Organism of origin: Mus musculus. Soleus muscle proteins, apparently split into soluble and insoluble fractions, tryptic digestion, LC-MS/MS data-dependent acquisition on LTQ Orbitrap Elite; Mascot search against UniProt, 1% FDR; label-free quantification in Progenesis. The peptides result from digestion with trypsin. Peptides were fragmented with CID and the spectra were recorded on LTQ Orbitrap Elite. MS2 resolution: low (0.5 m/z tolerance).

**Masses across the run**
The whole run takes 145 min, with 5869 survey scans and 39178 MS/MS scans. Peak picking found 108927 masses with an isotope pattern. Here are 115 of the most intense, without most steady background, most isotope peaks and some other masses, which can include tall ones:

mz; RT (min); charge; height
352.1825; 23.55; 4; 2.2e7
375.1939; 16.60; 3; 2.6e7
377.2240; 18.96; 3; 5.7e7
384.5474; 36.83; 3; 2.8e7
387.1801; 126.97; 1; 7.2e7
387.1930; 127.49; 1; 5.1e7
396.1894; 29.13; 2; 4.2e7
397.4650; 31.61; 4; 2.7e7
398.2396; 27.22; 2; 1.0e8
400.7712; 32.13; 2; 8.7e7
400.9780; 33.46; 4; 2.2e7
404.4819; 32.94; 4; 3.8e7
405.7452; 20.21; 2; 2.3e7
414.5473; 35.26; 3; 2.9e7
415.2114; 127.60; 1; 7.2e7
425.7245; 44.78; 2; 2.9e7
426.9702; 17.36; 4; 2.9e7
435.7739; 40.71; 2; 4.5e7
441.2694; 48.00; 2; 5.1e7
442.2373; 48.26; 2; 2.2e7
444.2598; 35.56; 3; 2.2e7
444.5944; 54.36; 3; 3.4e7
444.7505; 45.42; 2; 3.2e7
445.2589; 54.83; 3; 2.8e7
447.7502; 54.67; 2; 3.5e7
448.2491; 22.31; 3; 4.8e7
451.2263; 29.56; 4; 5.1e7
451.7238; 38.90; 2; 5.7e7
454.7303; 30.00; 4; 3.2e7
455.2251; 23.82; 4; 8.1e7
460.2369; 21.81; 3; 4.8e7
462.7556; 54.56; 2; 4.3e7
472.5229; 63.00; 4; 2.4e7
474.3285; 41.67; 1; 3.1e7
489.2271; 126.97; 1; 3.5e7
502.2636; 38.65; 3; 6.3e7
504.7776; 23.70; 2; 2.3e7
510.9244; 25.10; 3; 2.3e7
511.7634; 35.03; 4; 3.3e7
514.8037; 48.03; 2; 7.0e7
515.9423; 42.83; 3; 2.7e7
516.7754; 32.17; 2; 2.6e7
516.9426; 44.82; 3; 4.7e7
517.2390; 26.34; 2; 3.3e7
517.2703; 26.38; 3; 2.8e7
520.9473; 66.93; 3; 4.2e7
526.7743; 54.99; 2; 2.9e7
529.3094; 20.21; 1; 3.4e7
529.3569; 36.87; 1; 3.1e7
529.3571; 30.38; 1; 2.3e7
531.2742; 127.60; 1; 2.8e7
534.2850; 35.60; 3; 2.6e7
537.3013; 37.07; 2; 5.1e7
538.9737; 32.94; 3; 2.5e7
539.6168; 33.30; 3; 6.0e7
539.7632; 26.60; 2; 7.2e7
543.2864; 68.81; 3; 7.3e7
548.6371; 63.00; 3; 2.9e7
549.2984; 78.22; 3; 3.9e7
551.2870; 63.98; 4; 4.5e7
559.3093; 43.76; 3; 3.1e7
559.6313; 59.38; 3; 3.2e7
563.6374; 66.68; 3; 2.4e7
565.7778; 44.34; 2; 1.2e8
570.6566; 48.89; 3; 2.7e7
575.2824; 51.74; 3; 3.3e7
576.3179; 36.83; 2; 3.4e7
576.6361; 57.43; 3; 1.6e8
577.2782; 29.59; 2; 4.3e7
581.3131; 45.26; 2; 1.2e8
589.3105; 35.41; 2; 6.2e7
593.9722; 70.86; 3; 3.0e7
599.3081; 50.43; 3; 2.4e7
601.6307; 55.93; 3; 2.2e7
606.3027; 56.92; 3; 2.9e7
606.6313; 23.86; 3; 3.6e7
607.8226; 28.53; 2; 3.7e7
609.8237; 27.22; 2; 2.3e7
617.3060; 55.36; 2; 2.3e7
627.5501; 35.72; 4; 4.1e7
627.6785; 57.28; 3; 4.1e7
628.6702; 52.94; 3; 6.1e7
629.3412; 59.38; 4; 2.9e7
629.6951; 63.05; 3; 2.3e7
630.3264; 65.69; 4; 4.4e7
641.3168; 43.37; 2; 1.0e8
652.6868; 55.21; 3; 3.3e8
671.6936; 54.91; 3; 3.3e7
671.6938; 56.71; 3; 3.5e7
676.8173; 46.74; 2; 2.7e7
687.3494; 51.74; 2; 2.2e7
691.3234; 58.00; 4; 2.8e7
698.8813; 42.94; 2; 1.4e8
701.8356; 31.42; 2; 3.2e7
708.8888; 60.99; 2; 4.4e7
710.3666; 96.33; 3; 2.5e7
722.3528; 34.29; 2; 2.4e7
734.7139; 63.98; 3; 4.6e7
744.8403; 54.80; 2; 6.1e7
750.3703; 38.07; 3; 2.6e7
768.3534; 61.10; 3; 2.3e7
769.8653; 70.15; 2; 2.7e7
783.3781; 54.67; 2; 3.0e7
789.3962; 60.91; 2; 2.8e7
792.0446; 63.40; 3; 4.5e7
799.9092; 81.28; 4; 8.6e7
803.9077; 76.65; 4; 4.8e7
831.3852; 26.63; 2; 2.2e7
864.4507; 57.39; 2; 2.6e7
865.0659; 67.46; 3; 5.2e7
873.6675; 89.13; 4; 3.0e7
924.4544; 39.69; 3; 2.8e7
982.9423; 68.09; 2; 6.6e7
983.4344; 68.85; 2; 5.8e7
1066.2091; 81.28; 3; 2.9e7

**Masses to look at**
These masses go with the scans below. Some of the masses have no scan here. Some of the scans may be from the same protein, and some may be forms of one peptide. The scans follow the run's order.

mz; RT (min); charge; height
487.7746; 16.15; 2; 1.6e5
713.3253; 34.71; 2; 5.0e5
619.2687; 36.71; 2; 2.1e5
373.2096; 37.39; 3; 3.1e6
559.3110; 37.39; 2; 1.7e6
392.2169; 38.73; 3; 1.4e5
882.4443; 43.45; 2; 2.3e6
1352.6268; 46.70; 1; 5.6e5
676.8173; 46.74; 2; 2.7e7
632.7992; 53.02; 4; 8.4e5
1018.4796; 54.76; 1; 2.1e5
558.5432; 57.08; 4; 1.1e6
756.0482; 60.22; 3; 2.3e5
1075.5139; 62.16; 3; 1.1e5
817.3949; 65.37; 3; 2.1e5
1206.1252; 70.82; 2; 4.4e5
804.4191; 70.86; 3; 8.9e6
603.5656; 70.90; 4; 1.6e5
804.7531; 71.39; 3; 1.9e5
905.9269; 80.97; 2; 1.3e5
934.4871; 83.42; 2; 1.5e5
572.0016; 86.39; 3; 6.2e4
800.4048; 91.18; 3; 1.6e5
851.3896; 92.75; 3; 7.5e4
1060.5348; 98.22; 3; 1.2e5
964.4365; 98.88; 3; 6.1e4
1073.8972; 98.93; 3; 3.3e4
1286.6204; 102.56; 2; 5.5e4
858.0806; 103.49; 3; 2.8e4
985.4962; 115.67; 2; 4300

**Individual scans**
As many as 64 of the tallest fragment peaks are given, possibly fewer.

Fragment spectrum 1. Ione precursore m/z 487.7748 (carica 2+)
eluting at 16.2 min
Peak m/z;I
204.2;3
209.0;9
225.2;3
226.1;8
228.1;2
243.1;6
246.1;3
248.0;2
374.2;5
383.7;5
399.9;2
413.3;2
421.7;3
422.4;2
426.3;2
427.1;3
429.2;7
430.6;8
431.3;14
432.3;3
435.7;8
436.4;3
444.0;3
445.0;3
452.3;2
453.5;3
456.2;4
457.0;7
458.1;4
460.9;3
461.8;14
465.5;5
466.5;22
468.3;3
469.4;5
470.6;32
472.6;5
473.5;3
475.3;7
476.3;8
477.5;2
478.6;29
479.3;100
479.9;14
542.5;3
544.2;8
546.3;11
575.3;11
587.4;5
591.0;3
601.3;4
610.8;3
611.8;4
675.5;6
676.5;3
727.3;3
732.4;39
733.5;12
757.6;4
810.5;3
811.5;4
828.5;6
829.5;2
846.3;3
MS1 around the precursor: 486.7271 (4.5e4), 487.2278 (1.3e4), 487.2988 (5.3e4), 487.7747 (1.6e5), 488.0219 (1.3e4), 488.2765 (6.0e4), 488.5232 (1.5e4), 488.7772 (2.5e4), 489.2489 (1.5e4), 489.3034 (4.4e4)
Proposed peptides:
  NKWDK(cam)VK (favoured)
From: Alpha-actinin-2 (Actn2, Q9JI91), if the peptide is right
Peak labels: 732.4 [y5]; 478.6 [parent-H2O(2+)]; 431.3 [y3]; 733.5 [y5 13C]; 546.3 [y4]; 544.2 [b4]; 226.1 [b2-NH3]; 429.2 [b3]; 828.5 [b6]; 243.1 [b2]; 811.5 [b6-NH3]; 810.5 [b6-H2O]; 225.2 [b2-H2O]; 432.3 [y3 13C]; 246.1 [y2]; 228.1 [y2-H2O]; 829.5 [b6 13C]; 413.3 [y3-H2O]

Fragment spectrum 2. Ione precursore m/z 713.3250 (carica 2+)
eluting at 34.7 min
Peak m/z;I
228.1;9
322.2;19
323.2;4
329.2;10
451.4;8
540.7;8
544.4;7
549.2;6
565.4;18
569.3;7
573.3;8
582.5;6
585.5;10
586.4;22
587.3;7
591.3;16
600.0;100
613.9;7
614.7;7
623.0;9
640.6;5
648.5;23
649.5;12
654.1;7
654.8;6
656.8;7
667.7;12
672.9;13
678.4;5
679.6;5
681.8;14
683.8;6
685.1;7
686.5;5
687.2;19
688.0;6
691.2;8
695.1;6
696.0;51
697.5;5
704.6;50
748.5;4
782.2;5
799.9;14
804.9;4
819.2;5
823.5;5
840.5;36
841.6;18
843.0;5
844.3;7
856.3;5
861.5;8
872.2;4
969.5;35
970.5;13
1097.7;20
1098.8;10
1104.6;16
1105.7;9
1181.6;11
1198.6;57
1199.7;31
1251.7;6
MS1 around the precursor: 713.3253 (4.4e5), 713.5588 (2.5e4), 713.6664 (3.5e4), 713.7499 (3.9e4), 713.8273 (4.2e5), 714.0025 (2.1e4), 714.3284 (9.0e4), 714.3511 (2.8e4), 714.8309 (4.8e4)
Proposed peptides:
  (cam)-GITQEQM(ox)NEFR (uncertain)
From: Alpha-actinin-2 (Actn2, Q9JI91), if the peptide is right
Peak labels: 600.0 [y9(2+)]; 1198.6 [y9]; 704.6 [parent-H2O(2+)]; 840.5 [y6]; 969.5 [y7]; 1199.7 [y9 13C]; 586.4 [b5]; 1097.7 [y8]; 322.2 [y2]; 841.6 [y6 13C]; 565.4 [y4]; 1104.6 [b9]; 970.5 [y7 13C]; 1181.6 [y9-NH3]; 329.2 [b3]; 1098.8 [y8 13C]; 1105.7 [b9 13C]; 451.4 [y3]; 861.5 [b7]; 587.3 [b5 13C]; 569.3 [b5-NH3]; 1251.7 [b10]; 697.5 [b6-NH3]; 823.5 [y6-NH3]; 686.5 [a6]

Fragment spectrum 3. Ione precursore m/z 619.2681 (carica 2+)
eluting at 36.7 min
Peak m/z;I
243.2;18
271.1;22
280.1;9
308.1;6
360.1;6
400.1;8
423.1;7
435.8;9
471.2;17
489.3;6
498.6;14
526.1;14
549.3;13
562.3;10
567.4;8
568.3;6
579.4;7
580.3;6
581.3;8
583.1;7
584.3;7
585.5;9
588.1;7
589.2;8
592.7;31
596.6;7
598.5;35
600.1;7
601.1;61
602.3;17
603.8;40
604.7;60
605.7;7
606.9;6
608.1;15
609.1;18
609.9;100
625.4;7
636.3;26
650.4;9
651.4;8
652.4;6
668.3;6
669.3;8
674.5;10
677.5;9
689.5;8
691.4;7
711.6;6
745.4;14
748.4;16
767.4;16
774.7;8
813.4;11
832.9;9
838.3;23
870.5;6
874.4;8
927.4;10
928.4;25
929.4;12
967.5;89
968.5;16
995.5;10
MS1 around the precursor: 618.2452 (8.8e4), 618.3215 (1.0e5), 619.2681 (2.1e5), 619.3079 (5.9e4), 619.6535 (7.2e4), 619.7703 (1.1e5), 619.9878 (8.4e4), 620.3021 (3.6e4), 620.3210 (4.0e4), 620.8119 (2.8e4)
Proposed peptides:
  (cam)-NVEAMSGMEGR (uncertain)
From: Troponin I, slow skeletal muscle (Tnni1, Q9WUZ5), if the peptide is right
Peak labels: 609.9 [parent-H2O(2+)]; 967.5 [y9]; 636.3 [y6]; 838.3 [y8]; 271.1 [b2]; 243.2 [a2]; 471.2 [b4]; 767.4 [y7]; 968.5 [y9 13C]; 549.3 [y5]; 400.1 [b3]

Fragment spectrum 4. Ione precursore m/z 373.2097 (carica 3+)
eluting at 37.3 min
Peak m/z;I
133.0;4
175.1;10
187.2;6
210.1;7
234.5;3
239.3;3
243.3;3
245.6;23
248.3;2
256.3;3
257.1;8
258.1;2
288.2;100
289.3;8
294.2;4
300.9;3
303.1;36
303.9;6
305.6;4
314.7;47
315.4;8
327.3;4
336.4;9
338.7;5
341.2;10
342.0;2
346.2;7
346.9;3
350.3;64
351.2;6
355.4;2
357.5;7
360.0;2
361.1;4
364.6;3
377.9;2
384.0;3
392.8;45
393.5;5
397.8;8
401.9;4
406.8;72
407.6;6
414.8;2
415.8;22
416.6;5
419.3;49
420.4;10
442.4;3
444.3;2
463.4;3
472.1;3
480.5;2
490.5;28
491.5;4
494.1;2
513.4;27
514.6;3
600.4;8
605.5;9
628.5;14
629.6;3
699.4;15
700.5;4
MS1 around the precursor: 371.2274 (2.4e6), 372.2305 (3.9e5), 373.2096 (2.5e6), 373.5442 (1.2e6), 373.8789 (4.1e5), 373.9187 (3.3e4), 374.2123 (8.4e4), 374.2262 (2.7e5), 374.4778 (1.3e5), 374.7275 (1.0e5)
Proposed peptides:
  VRVSADAMLR (secure)
From: Troponin I, slow skeletal muscle (Tnni1, Q9WUZ5)
Peak labels: 288.2 [y2]; 406.8 [b8-H2O(2+)]; 350.3 [b7(2+)]; 419.3 [y3]; 314.7 [b6(2+)]; 303.1 [y5(2+)]; 490.5 [y4]; 513.4 [b5]; 245.6 [y4(2+)]; 415.8 [b8(2+)]; 699.4 [b7]; 628.5 [b6]; 341.2 [b7-H2O(2+)]; 420.4 [y3 13C]; 175.1 [y1]; 605.5 [y5]; 257.1 [b5(2+)]; 338.7 [y6(2+)]; 700.5 [b7 13C]; 491.5 [y4 13C]; 327.3 [a3]; 514.6 [b5 13C]; 256.3 [b2]; 629.6 [b6 13C]; 355.4 [b3]

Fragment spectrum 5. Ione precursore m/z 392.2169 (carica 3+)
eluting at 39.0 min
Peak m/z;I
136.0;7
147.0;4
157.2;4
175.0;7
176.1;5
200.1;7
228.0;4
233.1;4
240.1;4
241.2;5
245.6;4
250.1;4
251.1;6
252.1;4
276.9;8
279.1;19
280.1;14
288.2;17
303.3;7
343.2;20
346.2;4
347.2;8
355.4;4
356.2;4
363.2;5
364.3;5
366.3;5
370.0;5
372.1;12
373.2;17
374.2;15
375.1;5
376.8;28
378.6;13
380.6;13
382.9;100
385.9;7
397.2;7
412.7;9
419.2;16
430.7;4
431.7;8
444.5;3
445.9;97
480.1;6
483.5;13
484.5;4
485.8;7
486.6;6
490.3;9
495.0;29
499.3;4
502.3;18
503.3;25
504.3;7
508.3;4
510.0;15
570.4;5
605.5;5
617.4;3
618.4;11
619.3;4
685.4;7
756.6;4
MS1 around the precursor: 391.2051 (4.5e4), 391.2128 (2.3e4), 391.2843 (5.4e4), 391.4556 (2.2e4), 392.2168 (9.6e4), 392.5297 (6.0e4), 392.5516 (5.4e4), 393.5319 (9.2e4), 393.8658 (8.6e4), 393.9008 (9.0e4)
Against scan 4, the neutral mass is about 57.02 Da heavier. Recurring here: that scan's y1, y2, y3, y4, y5 and y5(2+). Shifted by that mass, divided by the ion's charge: scan 4's b5 to 570.4, b6 to 685.4, b6(2+) to 343.2, b7(2+) to 378.6.
Proposed peptides:
  (cam)-VRVSADAMLR (favoured)
From: Troponin I, slow skeletal muscle (Tnni1, Q9WUZ5), if the peptide is right
Peak labels: 343.2 [b6(2+)]; 288.2 [y2]; 373.2 [y7-H2O(2+)]; 419.2 [y3]; 510.0 [y9(2+)]; 378.6 [b7(2+)]; 490.3 [y4]; 431.7 [y8(2+)]; 685.4 [b6]; 303.3 [y5(2+)]; 175.0 [y1]; 605.5 [y5]; 570.4 [b5]; 499.3 [b4]

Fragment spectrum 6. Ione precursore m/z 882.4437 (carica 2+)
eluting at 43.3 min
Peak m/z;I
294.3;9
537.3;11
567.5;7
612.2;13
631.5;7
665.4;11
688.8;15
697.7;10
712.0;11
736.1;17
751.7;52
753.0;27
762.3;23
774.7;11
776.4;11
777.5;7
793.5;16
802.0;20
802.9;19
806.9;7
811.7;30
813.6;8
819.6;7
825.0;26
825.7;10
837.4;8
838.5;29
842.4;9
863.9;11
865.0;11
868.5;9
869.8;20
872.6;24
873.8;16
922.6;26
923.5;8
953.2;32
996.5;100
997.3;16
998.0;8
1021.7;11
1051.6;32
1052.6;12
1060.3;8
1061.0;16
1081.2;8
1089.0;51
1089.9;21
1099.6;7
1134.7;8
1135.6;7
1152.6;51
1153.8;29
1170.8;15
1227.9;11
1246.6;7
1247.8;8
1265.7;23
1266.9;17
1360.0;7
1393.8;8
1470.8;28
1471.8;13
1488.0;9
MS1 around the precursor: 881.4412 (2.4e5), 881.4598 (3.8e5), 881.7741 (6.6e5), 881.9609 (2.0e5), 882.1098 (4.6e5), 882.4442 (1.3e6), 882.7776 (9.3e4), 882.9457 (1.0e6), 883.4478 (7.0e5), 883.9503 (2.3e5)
Proposed peptides:
  AAVEQLTEEQKNEFK (secure)
From: Troponin C, slow skeletal and cardiac muscles (Tnnc1, P19123)
Peak labels: 1152.6 [y9]; 1051.6 [y8]; 811.7 [y13(2+)]; 1153.8 [y9 13C]; 1470.8 [b13]; 922.6 [y7]; 1265.7 [y10]; 736.1 [b13(2+)]; 793.5 [y6]; 1471.8 [b13 13C]; 612.2 [b6]; 1052.6 [y8 13C]; 537.3 [y4]; 665.4 [y5]; 776.4 [y6-NH3]; 842.4 [b8]; 294.3 [y2]; 1393.8 [y11]; 923.5 [y7 13C]; 1099.6 [b10]; 777.5 [y6-NH3 13C]

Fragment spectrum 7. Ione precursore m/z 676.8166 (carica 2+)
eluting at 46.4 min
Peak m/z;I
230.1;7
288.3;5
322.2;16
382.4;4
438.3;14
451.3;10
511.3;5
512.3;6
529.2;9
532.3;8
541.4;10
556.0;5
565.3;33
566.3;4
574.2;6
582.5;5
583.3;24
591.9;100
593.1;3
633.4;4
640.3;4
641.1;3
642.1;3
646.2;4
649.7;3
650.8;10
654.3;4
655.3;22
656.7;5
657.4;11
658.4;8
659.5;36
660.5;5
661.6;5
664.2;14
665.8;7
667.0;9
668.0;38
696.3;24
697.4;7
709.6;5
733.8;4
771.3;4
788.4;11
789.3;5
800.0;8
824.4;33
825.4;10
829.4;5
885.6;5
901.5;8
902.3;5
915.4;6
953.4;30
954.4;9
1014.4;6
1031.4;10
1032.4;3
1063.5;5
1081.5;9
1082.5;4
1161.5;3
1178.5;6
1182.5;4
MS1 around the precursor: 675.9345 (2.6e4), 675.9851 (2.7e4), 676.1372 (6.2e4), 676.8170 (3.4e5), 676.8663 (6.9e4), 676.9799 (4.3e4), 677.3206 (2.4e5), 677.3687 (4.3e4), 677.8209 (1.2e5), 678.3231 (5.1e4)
Proposed peptides:
  GITQEQMNEFR (secure)
From: Alpha-actinin-2 (Actn2, Q9JI91)
Peak labels: 591.9 [y9(2+)]; 668.0 [parent-H2O(2+)]; 824.4 [y6]; 565.3 [y4]; 953.4 [y7]; 696.3 [y5]; 322.2 [y2]; 788.4 [b7]; 657.4 [b6]; 451.3 [y3]; 1031.4 [b9]; 825.4 [y6 13C]; 541.4 [y8(2+)]; 954.4 [y7 13C]; 529.2 [b5]; 1081.5 [y8]; 532.3 [y8-H2O(2+)]; 697.4 [y5 13C]; 512.3 [b5-NH3]; 1014.4 [b9-NH3]; 1178.5 [b10]; 511.3 [b5-H2O]; 1063.5 [y8-H2O]; 789.3 [b7 13C]; 1182.5 [y9]; 382.4 [b4-H2O]; 1082.5 [y8 13C]; 640.3 [b6-NH3]; 566.3 [y4 13C]; 771.3 [b7-NH3]; 1161.5 [b10-NH3]; 1032.4 [b9 13C]

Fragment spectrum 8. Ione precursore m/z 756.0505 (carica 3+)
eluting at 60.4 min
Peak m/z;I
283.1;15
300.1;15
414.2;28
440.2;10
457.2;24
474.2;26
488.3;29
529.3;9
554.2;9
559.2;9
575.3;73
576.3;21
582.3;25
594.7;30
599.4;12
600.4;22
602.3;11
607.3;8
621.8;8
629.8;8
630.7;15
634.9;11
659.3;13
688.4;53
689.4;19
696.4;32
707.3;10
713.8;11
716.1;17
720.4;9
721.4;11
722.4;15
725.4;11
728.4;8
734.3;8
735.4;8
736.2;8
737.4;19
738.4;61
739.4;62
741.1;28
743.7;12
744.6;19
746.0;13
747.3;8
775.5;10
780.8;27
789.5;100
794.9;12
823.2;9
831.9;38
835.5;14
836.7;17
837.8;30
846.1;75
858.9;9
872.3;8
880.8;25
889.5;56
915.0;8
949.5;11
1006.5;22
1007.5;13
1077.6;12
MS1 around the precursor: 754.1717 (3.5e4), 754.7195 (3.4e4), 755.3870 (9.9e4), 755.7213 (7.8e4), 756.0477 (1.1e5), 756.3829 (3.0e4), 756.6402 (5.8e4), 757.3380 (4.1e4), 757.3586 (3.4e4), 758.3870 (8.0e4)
Proposed peptides: unassigned

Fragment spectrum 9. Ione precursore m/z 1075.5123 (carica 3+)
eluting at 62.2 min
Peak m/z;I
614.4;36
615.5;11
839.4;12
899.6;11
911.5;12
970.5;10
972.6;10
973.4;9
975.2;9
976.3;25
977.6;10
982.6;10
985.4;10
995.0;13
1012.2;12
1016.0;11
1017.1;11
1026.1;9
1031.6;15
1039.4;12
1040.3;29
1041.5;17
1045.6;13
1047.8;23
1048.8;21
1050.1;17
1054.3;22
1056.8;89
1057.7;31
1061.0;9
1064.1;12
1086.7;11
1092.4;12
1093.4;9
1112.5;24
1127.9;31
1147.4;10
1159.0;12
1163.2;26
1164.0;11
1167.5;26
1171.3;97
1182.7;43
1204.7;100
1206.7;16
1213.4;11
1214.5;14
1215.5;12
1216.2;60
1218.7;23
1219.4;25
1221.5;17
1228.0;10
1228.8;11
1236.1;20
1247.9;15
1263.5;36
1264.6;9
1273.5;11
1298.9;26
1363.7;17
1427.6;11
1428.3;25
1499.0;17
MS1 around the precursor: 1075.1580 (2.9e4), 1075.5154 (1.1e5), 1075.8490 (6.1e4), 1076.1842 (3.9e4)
Proposed peptides:
  (carb)-AQKEEAAEAAAPASQNGDDLENLEDPEKLK (outside chance)
  AQK(carb)EEAAEAAAPASQNGDDLENLEDPEKLK (outside chance)
From: C->U-editing enzyme APOBEC-2 (Apobec2, Q9WV35), if the peptide is right
Peak labels under the best match: 1056.8 [y19(2+)]; 1263.5 [y24(2+)]; 614.4 [y5]; 1127.9 [y21(2+) or b22(2+)]; 1298.9 [y25(2+)]; 1163.2 [y22(2+)]; 1214.5 [y10]; 1092.4 [y20(2+)]; 1215.5 [y10 13C]; 615.5 [y5 13C]; 1427.6 [y27(2+)]; 1228.0 [y23(2+)]; 972.6 [y17(2+)]

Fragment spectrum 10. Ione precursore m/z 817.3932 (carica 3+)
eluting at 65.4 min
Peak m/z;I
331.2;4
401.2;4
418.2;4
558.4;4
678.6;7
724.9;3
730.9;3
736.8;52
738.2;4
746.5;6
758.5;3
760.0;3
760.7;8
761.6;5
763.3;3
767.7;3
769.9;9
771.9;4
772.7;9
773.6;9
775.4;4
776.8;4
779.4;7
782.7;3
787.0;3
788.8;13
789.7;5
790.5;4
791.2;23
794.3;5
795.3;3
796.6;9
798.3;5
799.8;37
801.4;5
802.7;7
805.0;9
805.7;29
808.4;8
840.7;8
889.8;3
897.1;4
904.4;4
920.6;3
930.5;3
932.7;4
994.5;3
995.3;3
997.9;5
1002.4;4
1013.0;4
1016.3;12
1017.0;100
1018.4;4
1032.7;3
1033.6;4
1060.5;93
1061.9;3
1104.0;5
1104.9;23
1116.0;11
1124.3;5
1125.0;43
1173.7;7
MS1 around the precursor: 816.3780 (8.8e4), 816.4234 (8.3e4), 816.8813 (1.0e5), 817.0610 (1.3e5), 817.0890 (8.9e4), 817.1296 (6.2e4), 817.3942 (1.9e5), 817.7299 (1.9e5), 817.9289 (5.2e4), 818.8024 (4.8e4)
Proposed peptides: no confident match

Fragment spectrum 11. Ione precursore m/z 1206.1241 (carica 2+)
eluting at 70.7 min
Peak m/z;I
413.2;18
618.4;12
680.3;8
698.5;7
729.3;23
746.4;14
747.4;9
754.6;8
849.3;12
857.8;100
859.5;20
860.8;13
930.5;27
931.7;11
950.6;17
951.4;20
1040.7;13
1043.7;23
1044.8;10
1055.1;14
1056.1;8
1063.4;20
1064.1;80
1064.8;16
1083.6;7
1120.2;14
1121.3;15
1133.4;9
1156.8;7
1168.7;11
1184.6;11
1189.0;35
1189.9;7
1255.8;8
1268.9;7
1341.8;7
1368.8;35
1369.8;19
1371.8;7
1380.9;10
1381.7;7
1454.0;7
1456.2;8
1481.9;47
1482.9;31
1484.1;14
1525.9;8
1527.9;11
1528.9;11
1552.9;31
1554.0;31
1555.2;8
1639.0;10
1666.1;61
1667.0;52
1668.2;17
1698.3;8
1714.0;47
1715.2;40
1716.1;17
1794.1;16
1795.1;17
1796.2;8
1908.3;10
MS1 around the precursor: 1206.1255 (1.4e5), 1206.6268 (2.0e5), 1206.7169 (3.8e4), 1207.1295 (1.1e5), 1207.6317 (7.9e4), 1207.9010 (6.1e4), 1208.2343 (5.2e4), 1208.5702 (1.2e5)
Proposed peptides:
  ATLPEADGERQSILAIQNEVEK (secure)
From: Alpha-actinin-2 (Actn2, Q9JI91)
Peak labels: 857.8 [y15(2+)]; 1666.1 [b16]; 1667.0 [b16 13C]; 1714.0 [y15]; 1481.9 [b14]; 1715.2 [y15 13C]; 1368.8 [b13]; 1554.0 [b15 13C]; 1482.9 [b14 13C]; 1552.9 [b15]; 930.5 [y8]; 1043.7 [y9]; 859.5 [y7]; 1369.8 [b13 13C]; 1795.1 [b17 13C]; 950.6 [y17(2+)]; 1794.1 [b17]; 746.4 [y6]; 1120.2 [y20(2+)]; 1040.7 [b10]; 618.4 [y5]; 1528.9 [y13 13C]; 931.7 [y8 13C]; 1168.7 [b11]; 1527.9 [y13]; 1044.8 [y9 13C]; 1639.0 [y14-H2O]; 1133.4 [b21(2+)]; 1255.8 [b12]; 1156.8 [y10]; 698.5 [b7]; 1371.8 [y12]

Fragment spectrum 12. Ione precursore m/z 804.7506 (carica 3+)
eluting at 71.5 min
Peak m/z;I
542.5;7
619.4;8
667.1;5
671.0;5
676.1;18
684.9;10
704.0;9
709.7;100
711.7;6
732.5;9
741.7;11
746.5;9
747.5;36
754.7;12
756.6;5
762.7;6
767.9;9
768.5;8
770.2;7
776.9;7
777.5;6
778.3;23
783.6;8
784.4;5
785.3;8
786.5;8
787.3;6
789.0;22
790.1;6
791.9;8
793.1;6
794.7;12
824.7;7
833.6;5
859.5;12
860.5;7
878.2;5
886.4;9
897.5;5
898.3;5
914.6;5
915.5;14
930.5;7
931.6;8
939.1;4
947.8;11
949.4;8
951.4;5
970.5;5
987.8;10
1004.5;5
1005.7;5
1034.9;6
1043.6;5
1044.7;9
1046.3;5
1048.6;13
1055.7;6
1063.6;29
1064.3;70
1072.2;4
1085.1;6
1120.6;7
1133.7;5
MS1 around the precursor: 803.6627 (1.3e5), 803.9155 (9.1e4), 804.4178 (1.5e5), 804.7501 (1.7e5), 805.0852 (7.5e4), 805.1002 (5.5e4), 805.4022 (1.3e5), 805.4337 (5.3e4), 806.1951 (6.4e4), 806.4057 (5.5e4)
Proposed peptides:
  ATLPEADGERQSILAIQN(deam)EVEK (favoured)
From: Alpha-actinin-2 (Actn2, Q9JI91), if the peptide is right
Peak labels: 709.7 [y19(3+)]; 1064.3 [y19(2+)]; 747.5 [y6]; 676.1 [b13-H2O(2+)]; 915.5 [y16(2+)]; 741.7 [b14(2+)]; 684.9 [b13(2+)]; 1044.7 [y9]; 732.5 [b14-H2O(2+)]; 931.6 [y8]; 619.4 [y5]; 833.6 [b16(2+)]; 1133.7 [b21(2+)]

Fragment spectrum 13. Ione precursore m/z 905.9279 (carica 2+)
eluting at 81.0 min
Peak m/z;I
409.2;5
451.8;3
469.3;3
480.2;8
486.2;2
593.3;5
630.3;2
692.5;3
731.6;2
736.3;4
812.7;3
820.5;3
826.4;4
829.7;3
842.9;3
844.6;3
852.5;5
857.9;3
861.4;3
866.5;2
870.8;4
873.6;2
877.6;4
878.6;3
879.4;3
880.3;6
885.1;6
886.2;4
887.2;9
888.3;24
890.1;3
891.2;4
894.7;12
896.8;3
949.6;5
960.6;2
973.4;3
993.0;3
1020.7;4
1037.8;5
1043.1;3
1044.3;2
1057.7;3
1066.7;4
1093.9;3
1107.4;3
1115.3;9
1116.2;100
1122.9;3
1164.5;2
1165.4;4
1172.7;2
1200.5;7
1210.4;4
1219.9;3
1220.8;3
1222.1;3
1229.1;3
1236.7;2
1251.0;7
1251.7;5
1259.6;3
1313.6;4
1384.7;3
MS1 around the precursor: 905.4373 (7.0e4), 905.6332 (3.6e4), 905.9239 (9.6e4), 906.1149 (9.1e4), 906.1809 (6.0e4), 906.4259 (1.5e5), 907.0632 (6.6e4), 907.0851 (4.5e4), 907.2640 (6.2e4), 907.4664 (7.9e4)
Proposed peptides:
  (cam)-ETADTDTAEQVIASFR (outside chance)
From: Alpha-actinin-2 (Actn2, Q9JI91), if the peptide is right
Peak labels: 480.2 [y4]; 1200.5 [b11-H2O]; 949.6 [y8]; 593.3 [y5]; 409.2 [y3]; 1313.6 [b12-H2O]; 973.4 [b9-H2O]; 820.5 [y7]; 692.5 [y6]; 1384.7 [b13-H2O]; 1236.7 [y11]

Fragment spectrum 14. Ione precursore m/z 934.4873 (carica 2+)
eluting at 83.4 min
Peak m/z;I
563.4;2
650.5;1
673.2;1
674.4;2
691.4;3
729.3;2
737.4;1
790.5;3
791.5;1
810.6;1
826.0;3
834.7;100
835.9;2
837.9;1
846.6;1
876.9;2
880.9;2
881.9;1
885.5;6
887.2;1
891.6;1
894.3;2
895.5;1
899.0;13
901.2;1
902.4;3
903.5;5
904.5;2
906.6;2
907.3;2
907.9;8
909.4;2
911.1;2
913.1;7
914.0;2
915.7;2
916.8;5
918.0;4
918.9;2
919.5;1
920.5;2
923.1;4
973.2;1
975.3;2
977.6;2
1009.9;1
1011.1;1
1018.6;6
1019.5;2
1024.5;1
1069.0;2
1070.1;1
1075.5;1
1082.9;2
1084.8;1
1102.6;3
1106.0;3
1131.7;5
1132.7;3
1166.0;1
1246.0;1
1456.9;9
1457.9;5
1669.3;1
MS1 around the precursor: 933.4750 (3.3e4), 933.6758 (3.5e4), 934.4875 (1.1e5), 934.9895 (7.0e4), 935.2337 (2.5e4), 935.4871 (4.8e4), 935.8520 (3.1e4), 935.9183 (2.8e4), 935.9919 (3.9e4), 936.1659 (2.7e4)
Proposed peptides:
  VTPNPDLLDLVQTADEK (secure)
From: Synaptopodin (Synpo, Q8CC35)
Peak labels: 834.7 [y15(2+)]; 1456.9 [y13]; 885.5 [y8-H2O]; 1018.6 [y9]; 903.5 [y8]; 1457.9 [y13 13C]; 1131.7 [y10]; 790.5 [y7]; 1132.7 [y10 13C]; 691.4 [y6]; 1019.5 [y9 13C]; 904.5 [y8 13C]; 563.4 [y5]; 791.5 [y7 13C]

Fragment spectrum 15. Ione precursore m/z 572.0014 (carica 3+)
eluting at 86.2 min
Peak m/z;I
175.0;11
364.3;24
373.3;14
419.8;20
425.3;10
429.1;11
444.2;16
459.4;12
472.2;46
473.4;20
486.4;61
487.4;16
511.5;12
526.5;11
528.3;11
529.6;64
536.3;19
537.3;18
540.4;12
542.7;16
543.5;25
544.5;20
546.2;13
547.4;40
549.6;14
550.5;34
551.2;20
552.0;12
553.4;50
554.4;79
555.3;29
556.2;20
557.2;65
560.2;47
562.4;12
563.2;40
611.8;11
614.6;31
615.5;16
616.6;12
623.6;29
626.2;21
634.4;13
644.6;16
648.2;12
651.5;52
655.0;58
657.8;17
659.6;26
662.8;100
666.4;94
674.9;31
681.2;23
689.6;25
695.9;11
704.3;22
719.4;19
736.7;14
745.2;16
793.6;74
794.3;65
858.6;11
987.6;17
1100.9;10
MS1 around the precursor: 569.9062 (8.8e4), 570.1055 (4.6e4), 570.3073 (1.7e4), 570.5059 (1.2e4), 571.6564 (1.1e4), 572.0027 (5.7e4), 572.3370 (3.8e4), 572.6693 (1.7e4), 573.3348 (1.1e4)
Proposed peptides:
  KPQDFLEELKLVVR (secure)
From: Thrombospondin-4 (Thbs4, Q9Z1T2)
Peak labels: 793.6 [y13(2+)]; 529.6 [y13(3+)]; 486.4 [y4]; 614.6 [y5]; 623.6 [y10(2+)]; 364.3 [y6(2+)]; 681.2 [y11(2+)]; 551.2 [b9(2+)]; 987.6 [b8]; 745.2 [y12(2+)]; 615.5 [y5 13C]; 487.4 [y4 13C]; 373.3 [y3]; 429.1 [y7(2+)]; 175.0 [y1]; 858.6 [b7]

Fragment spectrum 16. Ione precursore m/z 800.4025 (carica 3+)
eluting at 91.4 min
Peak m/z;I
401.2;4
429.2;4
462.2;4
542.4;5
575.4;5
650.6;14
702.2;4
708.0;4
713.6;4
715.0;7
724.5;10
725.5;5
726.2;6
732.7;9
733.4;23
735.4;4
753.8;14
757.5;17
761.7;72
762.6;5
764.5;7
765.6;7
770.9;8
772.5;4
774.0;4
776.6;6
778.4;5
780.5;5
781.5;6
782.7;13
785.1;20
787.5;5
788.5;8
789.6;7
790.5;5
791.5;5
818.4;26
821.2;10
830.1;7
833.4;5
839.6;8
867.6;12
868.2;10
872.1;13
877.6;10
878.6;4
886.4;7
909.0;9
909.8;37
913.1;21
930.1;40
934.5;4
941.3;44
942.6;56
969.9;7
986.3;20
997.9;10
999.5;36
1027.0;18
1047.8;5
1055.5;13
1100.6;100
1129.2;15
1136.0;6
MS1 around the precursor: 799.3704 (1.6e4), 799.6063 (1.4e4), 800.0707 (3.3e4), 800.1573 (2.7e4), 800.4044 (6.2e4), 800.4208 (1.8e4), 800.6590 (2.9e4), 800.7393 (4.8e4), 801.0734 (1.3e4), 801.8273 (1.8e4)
Proposed peptides:
  AAFDIFVLGAEDGC(cam)ISTK(cm)ELGK (outside chance)
From: Troponin C, slow skeletal and cardiac muscles (Tnnc1, P19123), if the peptide is right
Peak labels: 761.7 [y14(2+)]; 941.3 [y17(2+)]; 818.4 [y15(2+)]; 733.4 [y6 or y13(2+)]; 1129.2 [y20(2+)]; 1055.5 [y19(2+)]; 868.2 [y16(2+)]; 877.6 [b8]; 724.5 [y13-H2O(2+)]; 997.9 [y18(2+)]; 764.5 [b7]; 934.5 [b9]; 878.6 [b8 13C]; 429.2 [y4-NH3]

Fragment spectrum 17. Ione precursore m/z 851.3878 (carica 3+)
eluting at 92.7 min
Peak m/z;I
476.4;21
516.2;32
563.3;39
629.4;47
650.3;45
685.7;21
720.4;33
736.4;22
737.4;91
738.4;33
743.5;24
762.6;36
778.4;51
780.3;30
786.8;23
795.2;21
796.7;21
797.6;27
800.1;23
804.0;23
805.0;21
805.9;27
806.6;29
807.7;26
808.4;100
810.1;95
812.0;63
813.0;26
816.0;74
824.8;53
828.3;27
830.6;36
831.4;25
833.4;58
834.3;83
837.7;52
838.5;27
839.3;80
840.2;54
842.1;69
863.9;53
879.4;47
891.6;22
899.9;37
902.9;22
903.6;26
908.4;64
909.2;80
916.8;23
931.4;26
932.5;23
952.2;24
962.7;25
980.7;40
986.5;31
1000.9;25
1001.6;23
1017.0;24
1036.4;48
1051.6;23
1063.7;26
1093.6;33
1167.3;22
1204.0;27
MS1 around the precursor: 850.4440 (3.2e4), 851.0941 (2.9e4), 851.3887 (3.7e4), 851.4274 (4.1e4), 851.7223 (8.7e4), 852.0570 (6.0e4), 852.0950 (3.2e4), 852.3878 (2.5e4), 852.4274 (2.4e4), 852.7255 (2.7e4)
Proposed peptides:
  (carb)-GHAGSVDAIAVDSSGAKFC(cam)SGSWDK (outside chance)
  GHAGSVDAIAVDSSGAK(carb)FC(cam)SGSWDK (outside chance)
From: Ribosome biogenesis protein WDR12 (Wdr12, Q9JJA4), if the peptide is right
Peak labels under the best match: 839.3 [y7]; 816.0 [y15(2+)]; 908.4 [y17(2+)]; 840.2 [y7 13C]; 629.4 [y18(3+)]; 986.5 [y8]; 1204.0 [b24(2+)]

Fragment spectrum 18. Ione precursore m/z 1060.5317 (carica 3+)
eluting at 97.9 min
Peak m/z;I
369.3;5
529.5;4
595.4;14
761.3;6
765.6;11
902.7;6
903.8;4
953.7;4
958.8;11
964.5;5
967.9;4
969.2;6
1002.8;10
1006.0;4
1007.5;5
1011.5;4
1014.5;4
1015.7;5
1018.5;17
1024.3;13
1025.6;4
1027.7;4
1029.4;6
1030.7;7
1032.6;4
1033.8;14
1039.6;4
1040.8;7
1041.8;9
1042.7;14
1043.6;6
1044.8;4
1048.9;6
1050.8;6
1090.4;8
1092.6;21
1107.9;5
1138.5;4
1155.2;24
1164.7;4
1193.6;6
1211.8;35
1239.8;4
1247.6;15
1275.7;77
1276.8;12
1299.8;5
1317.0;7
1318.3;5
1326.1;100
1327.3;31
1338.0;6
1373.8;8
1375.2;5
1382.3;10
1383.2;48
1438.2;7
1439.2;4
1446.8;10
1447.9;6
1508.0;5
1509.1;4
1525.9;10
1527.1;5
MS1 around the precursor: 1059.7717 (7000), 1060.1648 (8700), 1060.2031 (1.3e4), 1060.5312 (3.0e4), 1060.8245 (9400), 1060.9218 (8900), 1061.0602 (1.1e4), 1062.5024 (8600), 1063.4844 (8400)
Proposed peptides:
  SSIQITGALEDQMN(deam)QLKQYEHNIINYK (outside chance)
  SSIQITGALEDQMNQLKQYEHNIIN(deam)YK (outside chance)
  SSIQITGALEDQMNQLKQYEHN(deam)IINYK (outside chance)
  SSIQITGALEDQMNQLKQ(deam)YEHNIINYK (outside chance)
From: Alpha-actinin-2 (Actn2, Q9JI91), if the peptide is right
Peak labels under the best match: 1326.1 [y22(2+)]; 1275.7 [y21(2+)]; 1383.2 [y23(2+)]; 1211.8 [y19(2+)]; 1155.2 [y18(2+)]; 1247.6 [y20(2+)]; 1024.3 [y16-H2O(2+) or y16-NH3(2+)]; 1446.8 [y24(2+)]; 1002.8 [y25(3+)]; 1090.4 [y17(2+)]; 1030.7 [y8]; 969.2 [y15(2+)]; 1193.6 [y9]; 529.5 [b5]

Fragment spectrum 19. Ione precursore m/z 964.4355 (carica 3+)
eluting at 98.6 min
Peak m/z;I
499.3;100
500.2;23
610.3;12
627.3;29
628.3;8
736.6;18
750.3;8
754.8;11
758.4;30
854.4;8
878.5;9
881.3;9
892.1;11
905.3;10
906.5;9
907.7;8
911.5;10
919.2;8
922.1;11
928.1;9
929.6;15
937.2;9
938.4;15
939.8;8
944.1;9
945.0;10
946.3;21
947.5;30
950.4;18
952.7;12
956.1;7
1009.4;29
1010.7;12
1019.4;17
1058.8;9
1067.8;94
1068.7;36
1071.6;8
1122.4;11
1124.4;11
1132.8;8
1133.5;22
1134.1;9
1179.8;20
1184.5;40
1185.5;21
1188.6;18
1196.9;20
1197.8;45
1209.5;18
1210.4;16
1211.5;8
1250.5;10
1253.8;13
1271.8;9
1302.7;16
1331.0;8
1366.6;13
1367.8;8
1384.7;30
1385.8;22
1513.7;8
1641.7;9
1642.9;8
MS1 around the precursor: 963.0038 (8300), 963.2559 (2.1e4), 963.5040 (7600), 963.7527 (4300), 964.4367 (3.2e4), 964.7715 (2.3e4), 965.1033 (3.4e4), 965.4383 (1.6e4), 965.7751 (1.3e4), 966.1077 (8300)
Proposed peptides:
  AGGAESGPEEDALSLGAEAC(cam)NFMQPLGGR (secure)
From: Synaptopodin 2-like protein (Synpo2l, Q8BWB1)
Peak labels: 499.3 [y5]; 1067.8 [b22(2+)]; 1184.5 [b13]; 1384.7 [b15]; 758.4 [y7]; 627.3 [y6 or b8]; 500.2 [y5 13C]; 1385.8 [b15 13C]; 1185.5 [b13 13C]; 946.3 [y18(2+)]; 1196.9 [b24(2+)]; 1019.4 [y9]; 1366.6 [b15-H2O]; 1253.8 [y24(2+)]; 1250.5 [y11]; 1641.7 [b18]; 928.1 [b20-H2O(2+)]; 1071.6 [b12]; 854.4 [y16(2+)]; 1642.9 [b18 13C]; 1367.8 [b15-H2O 13C]; 1331.0 [b27(2+)]

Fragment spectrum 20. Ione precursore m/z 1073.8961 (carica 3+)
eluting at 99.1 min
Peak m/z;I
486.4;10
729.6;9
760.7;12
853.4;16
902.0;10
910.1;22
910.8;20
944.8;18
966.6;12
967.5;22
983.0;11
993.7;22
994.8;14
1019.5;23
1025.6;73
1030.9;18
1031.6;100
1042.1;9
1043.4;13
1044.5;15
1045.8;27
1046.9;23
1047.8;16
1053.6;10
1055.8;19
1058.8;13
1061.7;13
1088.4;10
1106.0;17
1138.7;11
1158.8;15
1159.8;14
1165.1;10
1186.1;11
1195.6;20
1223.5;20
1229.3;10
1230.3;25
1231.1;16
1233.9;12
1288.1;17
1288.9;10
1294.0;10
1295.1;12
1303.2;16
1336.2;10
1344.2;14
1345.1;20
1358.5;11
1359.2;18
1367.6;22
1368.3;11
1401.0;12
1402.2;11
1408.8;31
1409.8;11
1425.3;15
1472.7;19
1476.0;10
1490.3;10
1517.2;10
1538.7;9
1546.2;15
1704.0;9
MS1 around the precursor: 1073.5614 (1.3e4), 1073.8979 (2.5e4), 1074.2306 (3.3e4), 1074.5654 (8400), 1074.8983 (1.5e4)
Proposed peptides: unassigned

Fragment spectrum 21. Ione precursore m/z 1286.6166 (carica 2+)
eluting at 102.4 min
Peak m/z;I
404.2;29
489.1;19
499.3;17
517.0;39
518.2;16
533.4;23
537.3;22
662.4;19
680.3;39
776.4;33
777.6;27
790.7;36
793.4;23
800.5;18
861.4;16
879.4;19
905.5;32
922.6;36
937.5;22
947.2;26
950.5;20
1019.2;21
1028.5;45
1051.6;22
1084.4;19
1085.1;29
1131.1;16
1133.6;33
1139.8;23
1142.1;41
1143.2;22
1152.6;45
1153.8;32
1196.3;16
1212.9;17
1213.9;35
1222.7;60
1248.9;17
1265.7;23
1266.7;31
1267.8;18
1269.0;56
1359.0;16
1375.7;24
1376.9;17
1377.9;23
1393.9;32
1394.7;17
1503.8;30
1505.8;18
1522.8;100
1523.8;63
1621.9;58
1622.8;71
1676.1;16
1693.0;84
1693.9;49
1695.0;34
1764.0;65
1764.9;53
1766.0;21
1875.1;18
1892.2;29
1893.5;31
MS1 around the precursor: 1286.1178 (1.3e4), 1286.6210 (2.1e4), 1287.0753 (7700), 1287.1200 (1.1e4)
Relative to scan 6, the neutral mass is about 808.35 Da heavier. Shared peaks include scan 6's y4, y6, y7, y8, y9, y10 and y11.
Proposed peptides:
  (carb)-MDDIYKAAVEQLTEEQKNEFK (probable)
From: Troponin C, slow skeletal and cardiac muscles (Tnnc1, P19123)
Peak labels: 1522.8 [y12]; 1693.0 [y14]; 1764.0 [y15]; 1523.8 [y12 13C]; 1621.9 [y13]; 1764.9 [y15 13C]; 1693.9 [y14 13C]; 1028.5 [y17(2+)]; 1152.6 [y9]; 1142.1 [y19(2+)]; 922.6 [y7]; 1213.9 [b20(2+)]; 1393.9 [y11]; 905.5 [y7-NH3]; 1503.8 [b13-H2O]; 1892.2 [y16]; 793.4 [y6]; 1265.7 [y10]; 1051.6 [y8]; 537.3 [y4]; 1875.1 [y16-NH3]; 1505.8 [y12-NH3]; 1394.7 [y11 13C]

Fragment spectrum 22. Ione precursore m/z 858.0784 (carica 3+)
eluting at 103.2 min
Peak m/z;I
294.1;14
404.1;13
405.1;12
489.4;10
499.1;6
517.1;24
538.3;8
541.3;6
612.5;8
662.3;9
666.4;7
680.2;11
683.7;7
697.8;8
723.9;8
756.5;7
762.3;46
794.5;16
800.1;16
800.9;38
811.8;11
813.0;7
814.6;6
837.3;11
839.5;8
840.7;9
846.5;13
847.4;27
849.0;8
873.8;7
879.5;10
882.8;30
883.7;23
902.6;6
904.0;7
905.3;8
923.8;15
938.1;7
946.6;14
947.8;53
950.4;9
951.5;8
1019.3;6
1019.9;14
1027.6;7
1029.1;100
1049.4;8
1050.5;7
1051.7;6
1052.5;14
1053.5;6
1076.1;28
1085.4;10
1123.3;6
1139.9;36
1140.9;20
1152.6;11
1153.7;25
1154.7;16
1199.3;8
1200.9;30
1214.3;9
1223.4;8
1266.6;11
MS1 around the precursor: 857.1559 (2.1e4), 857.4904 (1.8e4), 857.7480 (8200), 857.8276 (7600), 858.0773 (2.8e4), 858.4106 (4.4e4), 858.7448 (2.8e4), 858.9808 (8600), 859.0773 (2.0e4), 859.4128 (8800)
Compared with scan 6, the neutral mass is about 808.34 Da heavier. Shared peaks include scan 6's y2, y9 and y13(2+). Moved by the same mass, divided by the ion's charge: scan 6's b13(2+) to 1139.9 (b19(2+) here).
Proposed peptides:
  (carb)-MDDIYKAAVEQLTEEQKNEFK (favoured)
  MDDIYK(carb)AAVEQLTEEQKNEFK (outside chance)
From: Troponin C, slow skeletal and cardiac muscles (Tnnc1, P19123), if the peptide is right
Peak labels under the best match: 762.3 [y12(2+)]; 1139.9 [b19(2+)]; 882.8 [y15(2+)]; 847.4 [y14(2+)]; 294.1 [y2]; 946.6 [y16(2+)]; 811.8 [y13(2+)]; 1152.6 [y9]; 697.8 [y11(2+)]

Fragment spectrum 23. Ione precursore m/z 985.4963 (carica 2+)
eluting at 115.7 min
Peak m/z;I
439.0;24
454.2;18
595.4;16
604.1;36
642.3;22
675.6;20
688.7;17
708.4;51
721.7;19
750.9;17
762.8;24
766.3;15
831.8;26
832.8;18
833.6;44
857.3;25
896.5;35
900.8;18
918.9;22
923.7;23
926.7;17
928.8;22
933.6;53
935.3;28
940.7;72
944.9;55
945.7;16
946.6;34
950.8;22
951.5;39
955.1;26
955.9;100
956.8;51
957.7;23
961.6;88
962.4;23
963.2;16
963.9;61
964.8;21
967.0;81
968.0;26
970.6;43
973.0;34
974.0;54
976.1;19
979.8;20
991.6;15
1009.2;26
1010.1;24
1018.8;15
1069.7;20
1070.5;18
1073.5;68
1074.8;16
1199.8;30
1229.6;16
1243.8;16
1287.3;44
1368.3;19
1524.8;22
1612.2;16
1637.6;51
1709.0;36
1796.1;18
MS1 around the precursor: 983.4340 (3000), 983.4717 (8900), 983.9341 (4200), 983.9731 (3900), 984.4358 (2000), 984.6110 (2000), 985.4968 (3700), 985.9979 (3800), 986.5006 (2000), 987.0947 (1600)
Proposed peptides:
  (carb)-AMTTFLSTLGAQC(cam)VIASR (probable)
From: 2,4-dienoyl-CoA reductase [(3E)-enoyl-CoA-producing], mitochondrial (Decr1, Q9CQ62)
Peak labels: 961.6 [y9]; 708.4 [b6]; 833.6 [y7]; 1709.0 [b16]; 896.5 [b8]; 962.4 [y9 13C]; 928.8 [y17(2+)]; 1524.8 [b14]; 1796.1 [b17]; 688.7 [y13(2+)]; 595.4 [b5]; 1074.8 [y10]; 991.6 [b9-H2O]

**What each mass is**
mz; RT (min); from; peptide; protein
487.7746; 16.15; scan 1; NKWDK(cam)VK (uncertain); Actn2, if the peptide is right
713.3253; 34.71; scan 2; (cam)-GITQEQM(ox)NEFR (uncertain); Actn2, if the peptide is right
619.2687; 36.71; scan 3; (cam)-NVEAMSGMEGR (uncertain); Tnni1, if the peptide is right
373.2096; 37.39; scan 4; VRVSADAMLR; Tnni1
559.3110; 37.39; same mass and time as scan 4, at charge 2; VRVSADAMLR; Tnni1
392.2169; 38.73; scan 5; (cam)-VRVSADAMLR (uncertain); Tnni1, if the peptide is right
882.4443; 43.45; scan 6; AAVEQLTEEQKNEFK; Tnnc1
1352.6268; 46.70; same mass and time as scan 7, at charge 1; GITQEQMNEFR; Actn2
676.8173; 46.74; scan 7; GITQEQMNEFR; Actn2
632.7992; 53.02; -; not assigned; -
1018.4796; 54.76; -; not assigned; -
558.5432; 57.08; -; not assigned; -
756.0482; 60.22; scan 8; not assigned; -
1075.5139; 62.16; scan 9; (carb)-AQKEEAAEAAAPASQNGDDLENLEDPEKLK (only a guess); Apobec2, if the peptide is right
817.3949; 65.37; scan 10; not assigned; -
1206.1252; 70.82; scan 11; ATLPEADGERQSILAIQNEVEK; Actn2
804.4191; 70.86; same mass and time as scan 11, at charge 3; ATLPEADGERQSILAIQNEVEK; Actn2
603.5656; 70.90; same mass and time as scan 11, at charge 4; ATLPEADGERQSILAIQNEVEK; Actn2
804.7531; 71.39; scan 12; ATLPEADGERQSILAIQN(deam)EVEK (uncertain); Actn2, if the peptide is right
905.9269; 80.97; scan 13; (cam)-ETADTDTAEQVIASFR (only a guess); Actn2, if the peptide is right
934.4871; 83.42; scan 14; VTPNPDLLDLVQTADEK; Synpo
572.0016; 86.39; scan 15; KPQDFLEELKLVVR; Thbs4
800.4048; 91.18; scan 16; AAFDIFVLGAEDGC(cam)ISTK(cm)ELGK (only a guess); Tnnc1, if the peptide is right
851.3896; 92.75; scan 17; (carb)-GHAGSVDAIAVDSSGAKFC(cam)SGSWDK (only a guess); Wdr12, if the peptide is right
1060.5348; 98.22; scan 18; SSIQITGALEDQMN(deam)QLKQYEHNIINYK (only a guess); Actn2, if the peptide is right
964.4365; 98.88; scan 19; AGGAESGPEEDALSLGAEAC(cam)NFMQPLGGR; Synpo2l
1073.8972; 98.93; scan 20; not assigned; -
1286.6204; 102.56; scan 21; (carb)-MDDIYKAAVEQLTEEQKNEFK; Tnnc1
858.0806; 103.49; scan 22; (carb)-MDDIYKAAVEQLTEEQKNEFK (uncertain); Tnnc1, if the peptide is right
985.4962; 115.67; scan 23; (carb)-AMTTFLSTLGAQC(cam)VIASR; Decr1

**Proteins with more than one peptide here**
- Scans 6 and 21: 2 peptides of Troponin C, slow skeletal and cardiac muscles (Tnnc1, P19123). These scans cover residues 1-21 of its 161 residues. Scans 16 and 22 may belong here too.
- Scans 7 and 11: 2 peptides of Alpha-actinin-2 (Actn2, Q9JI91). These scans cover residues 563-584 and 749-759 of its 894 residues. Scans 1, 2, 12, 13 and 18 may belong here too.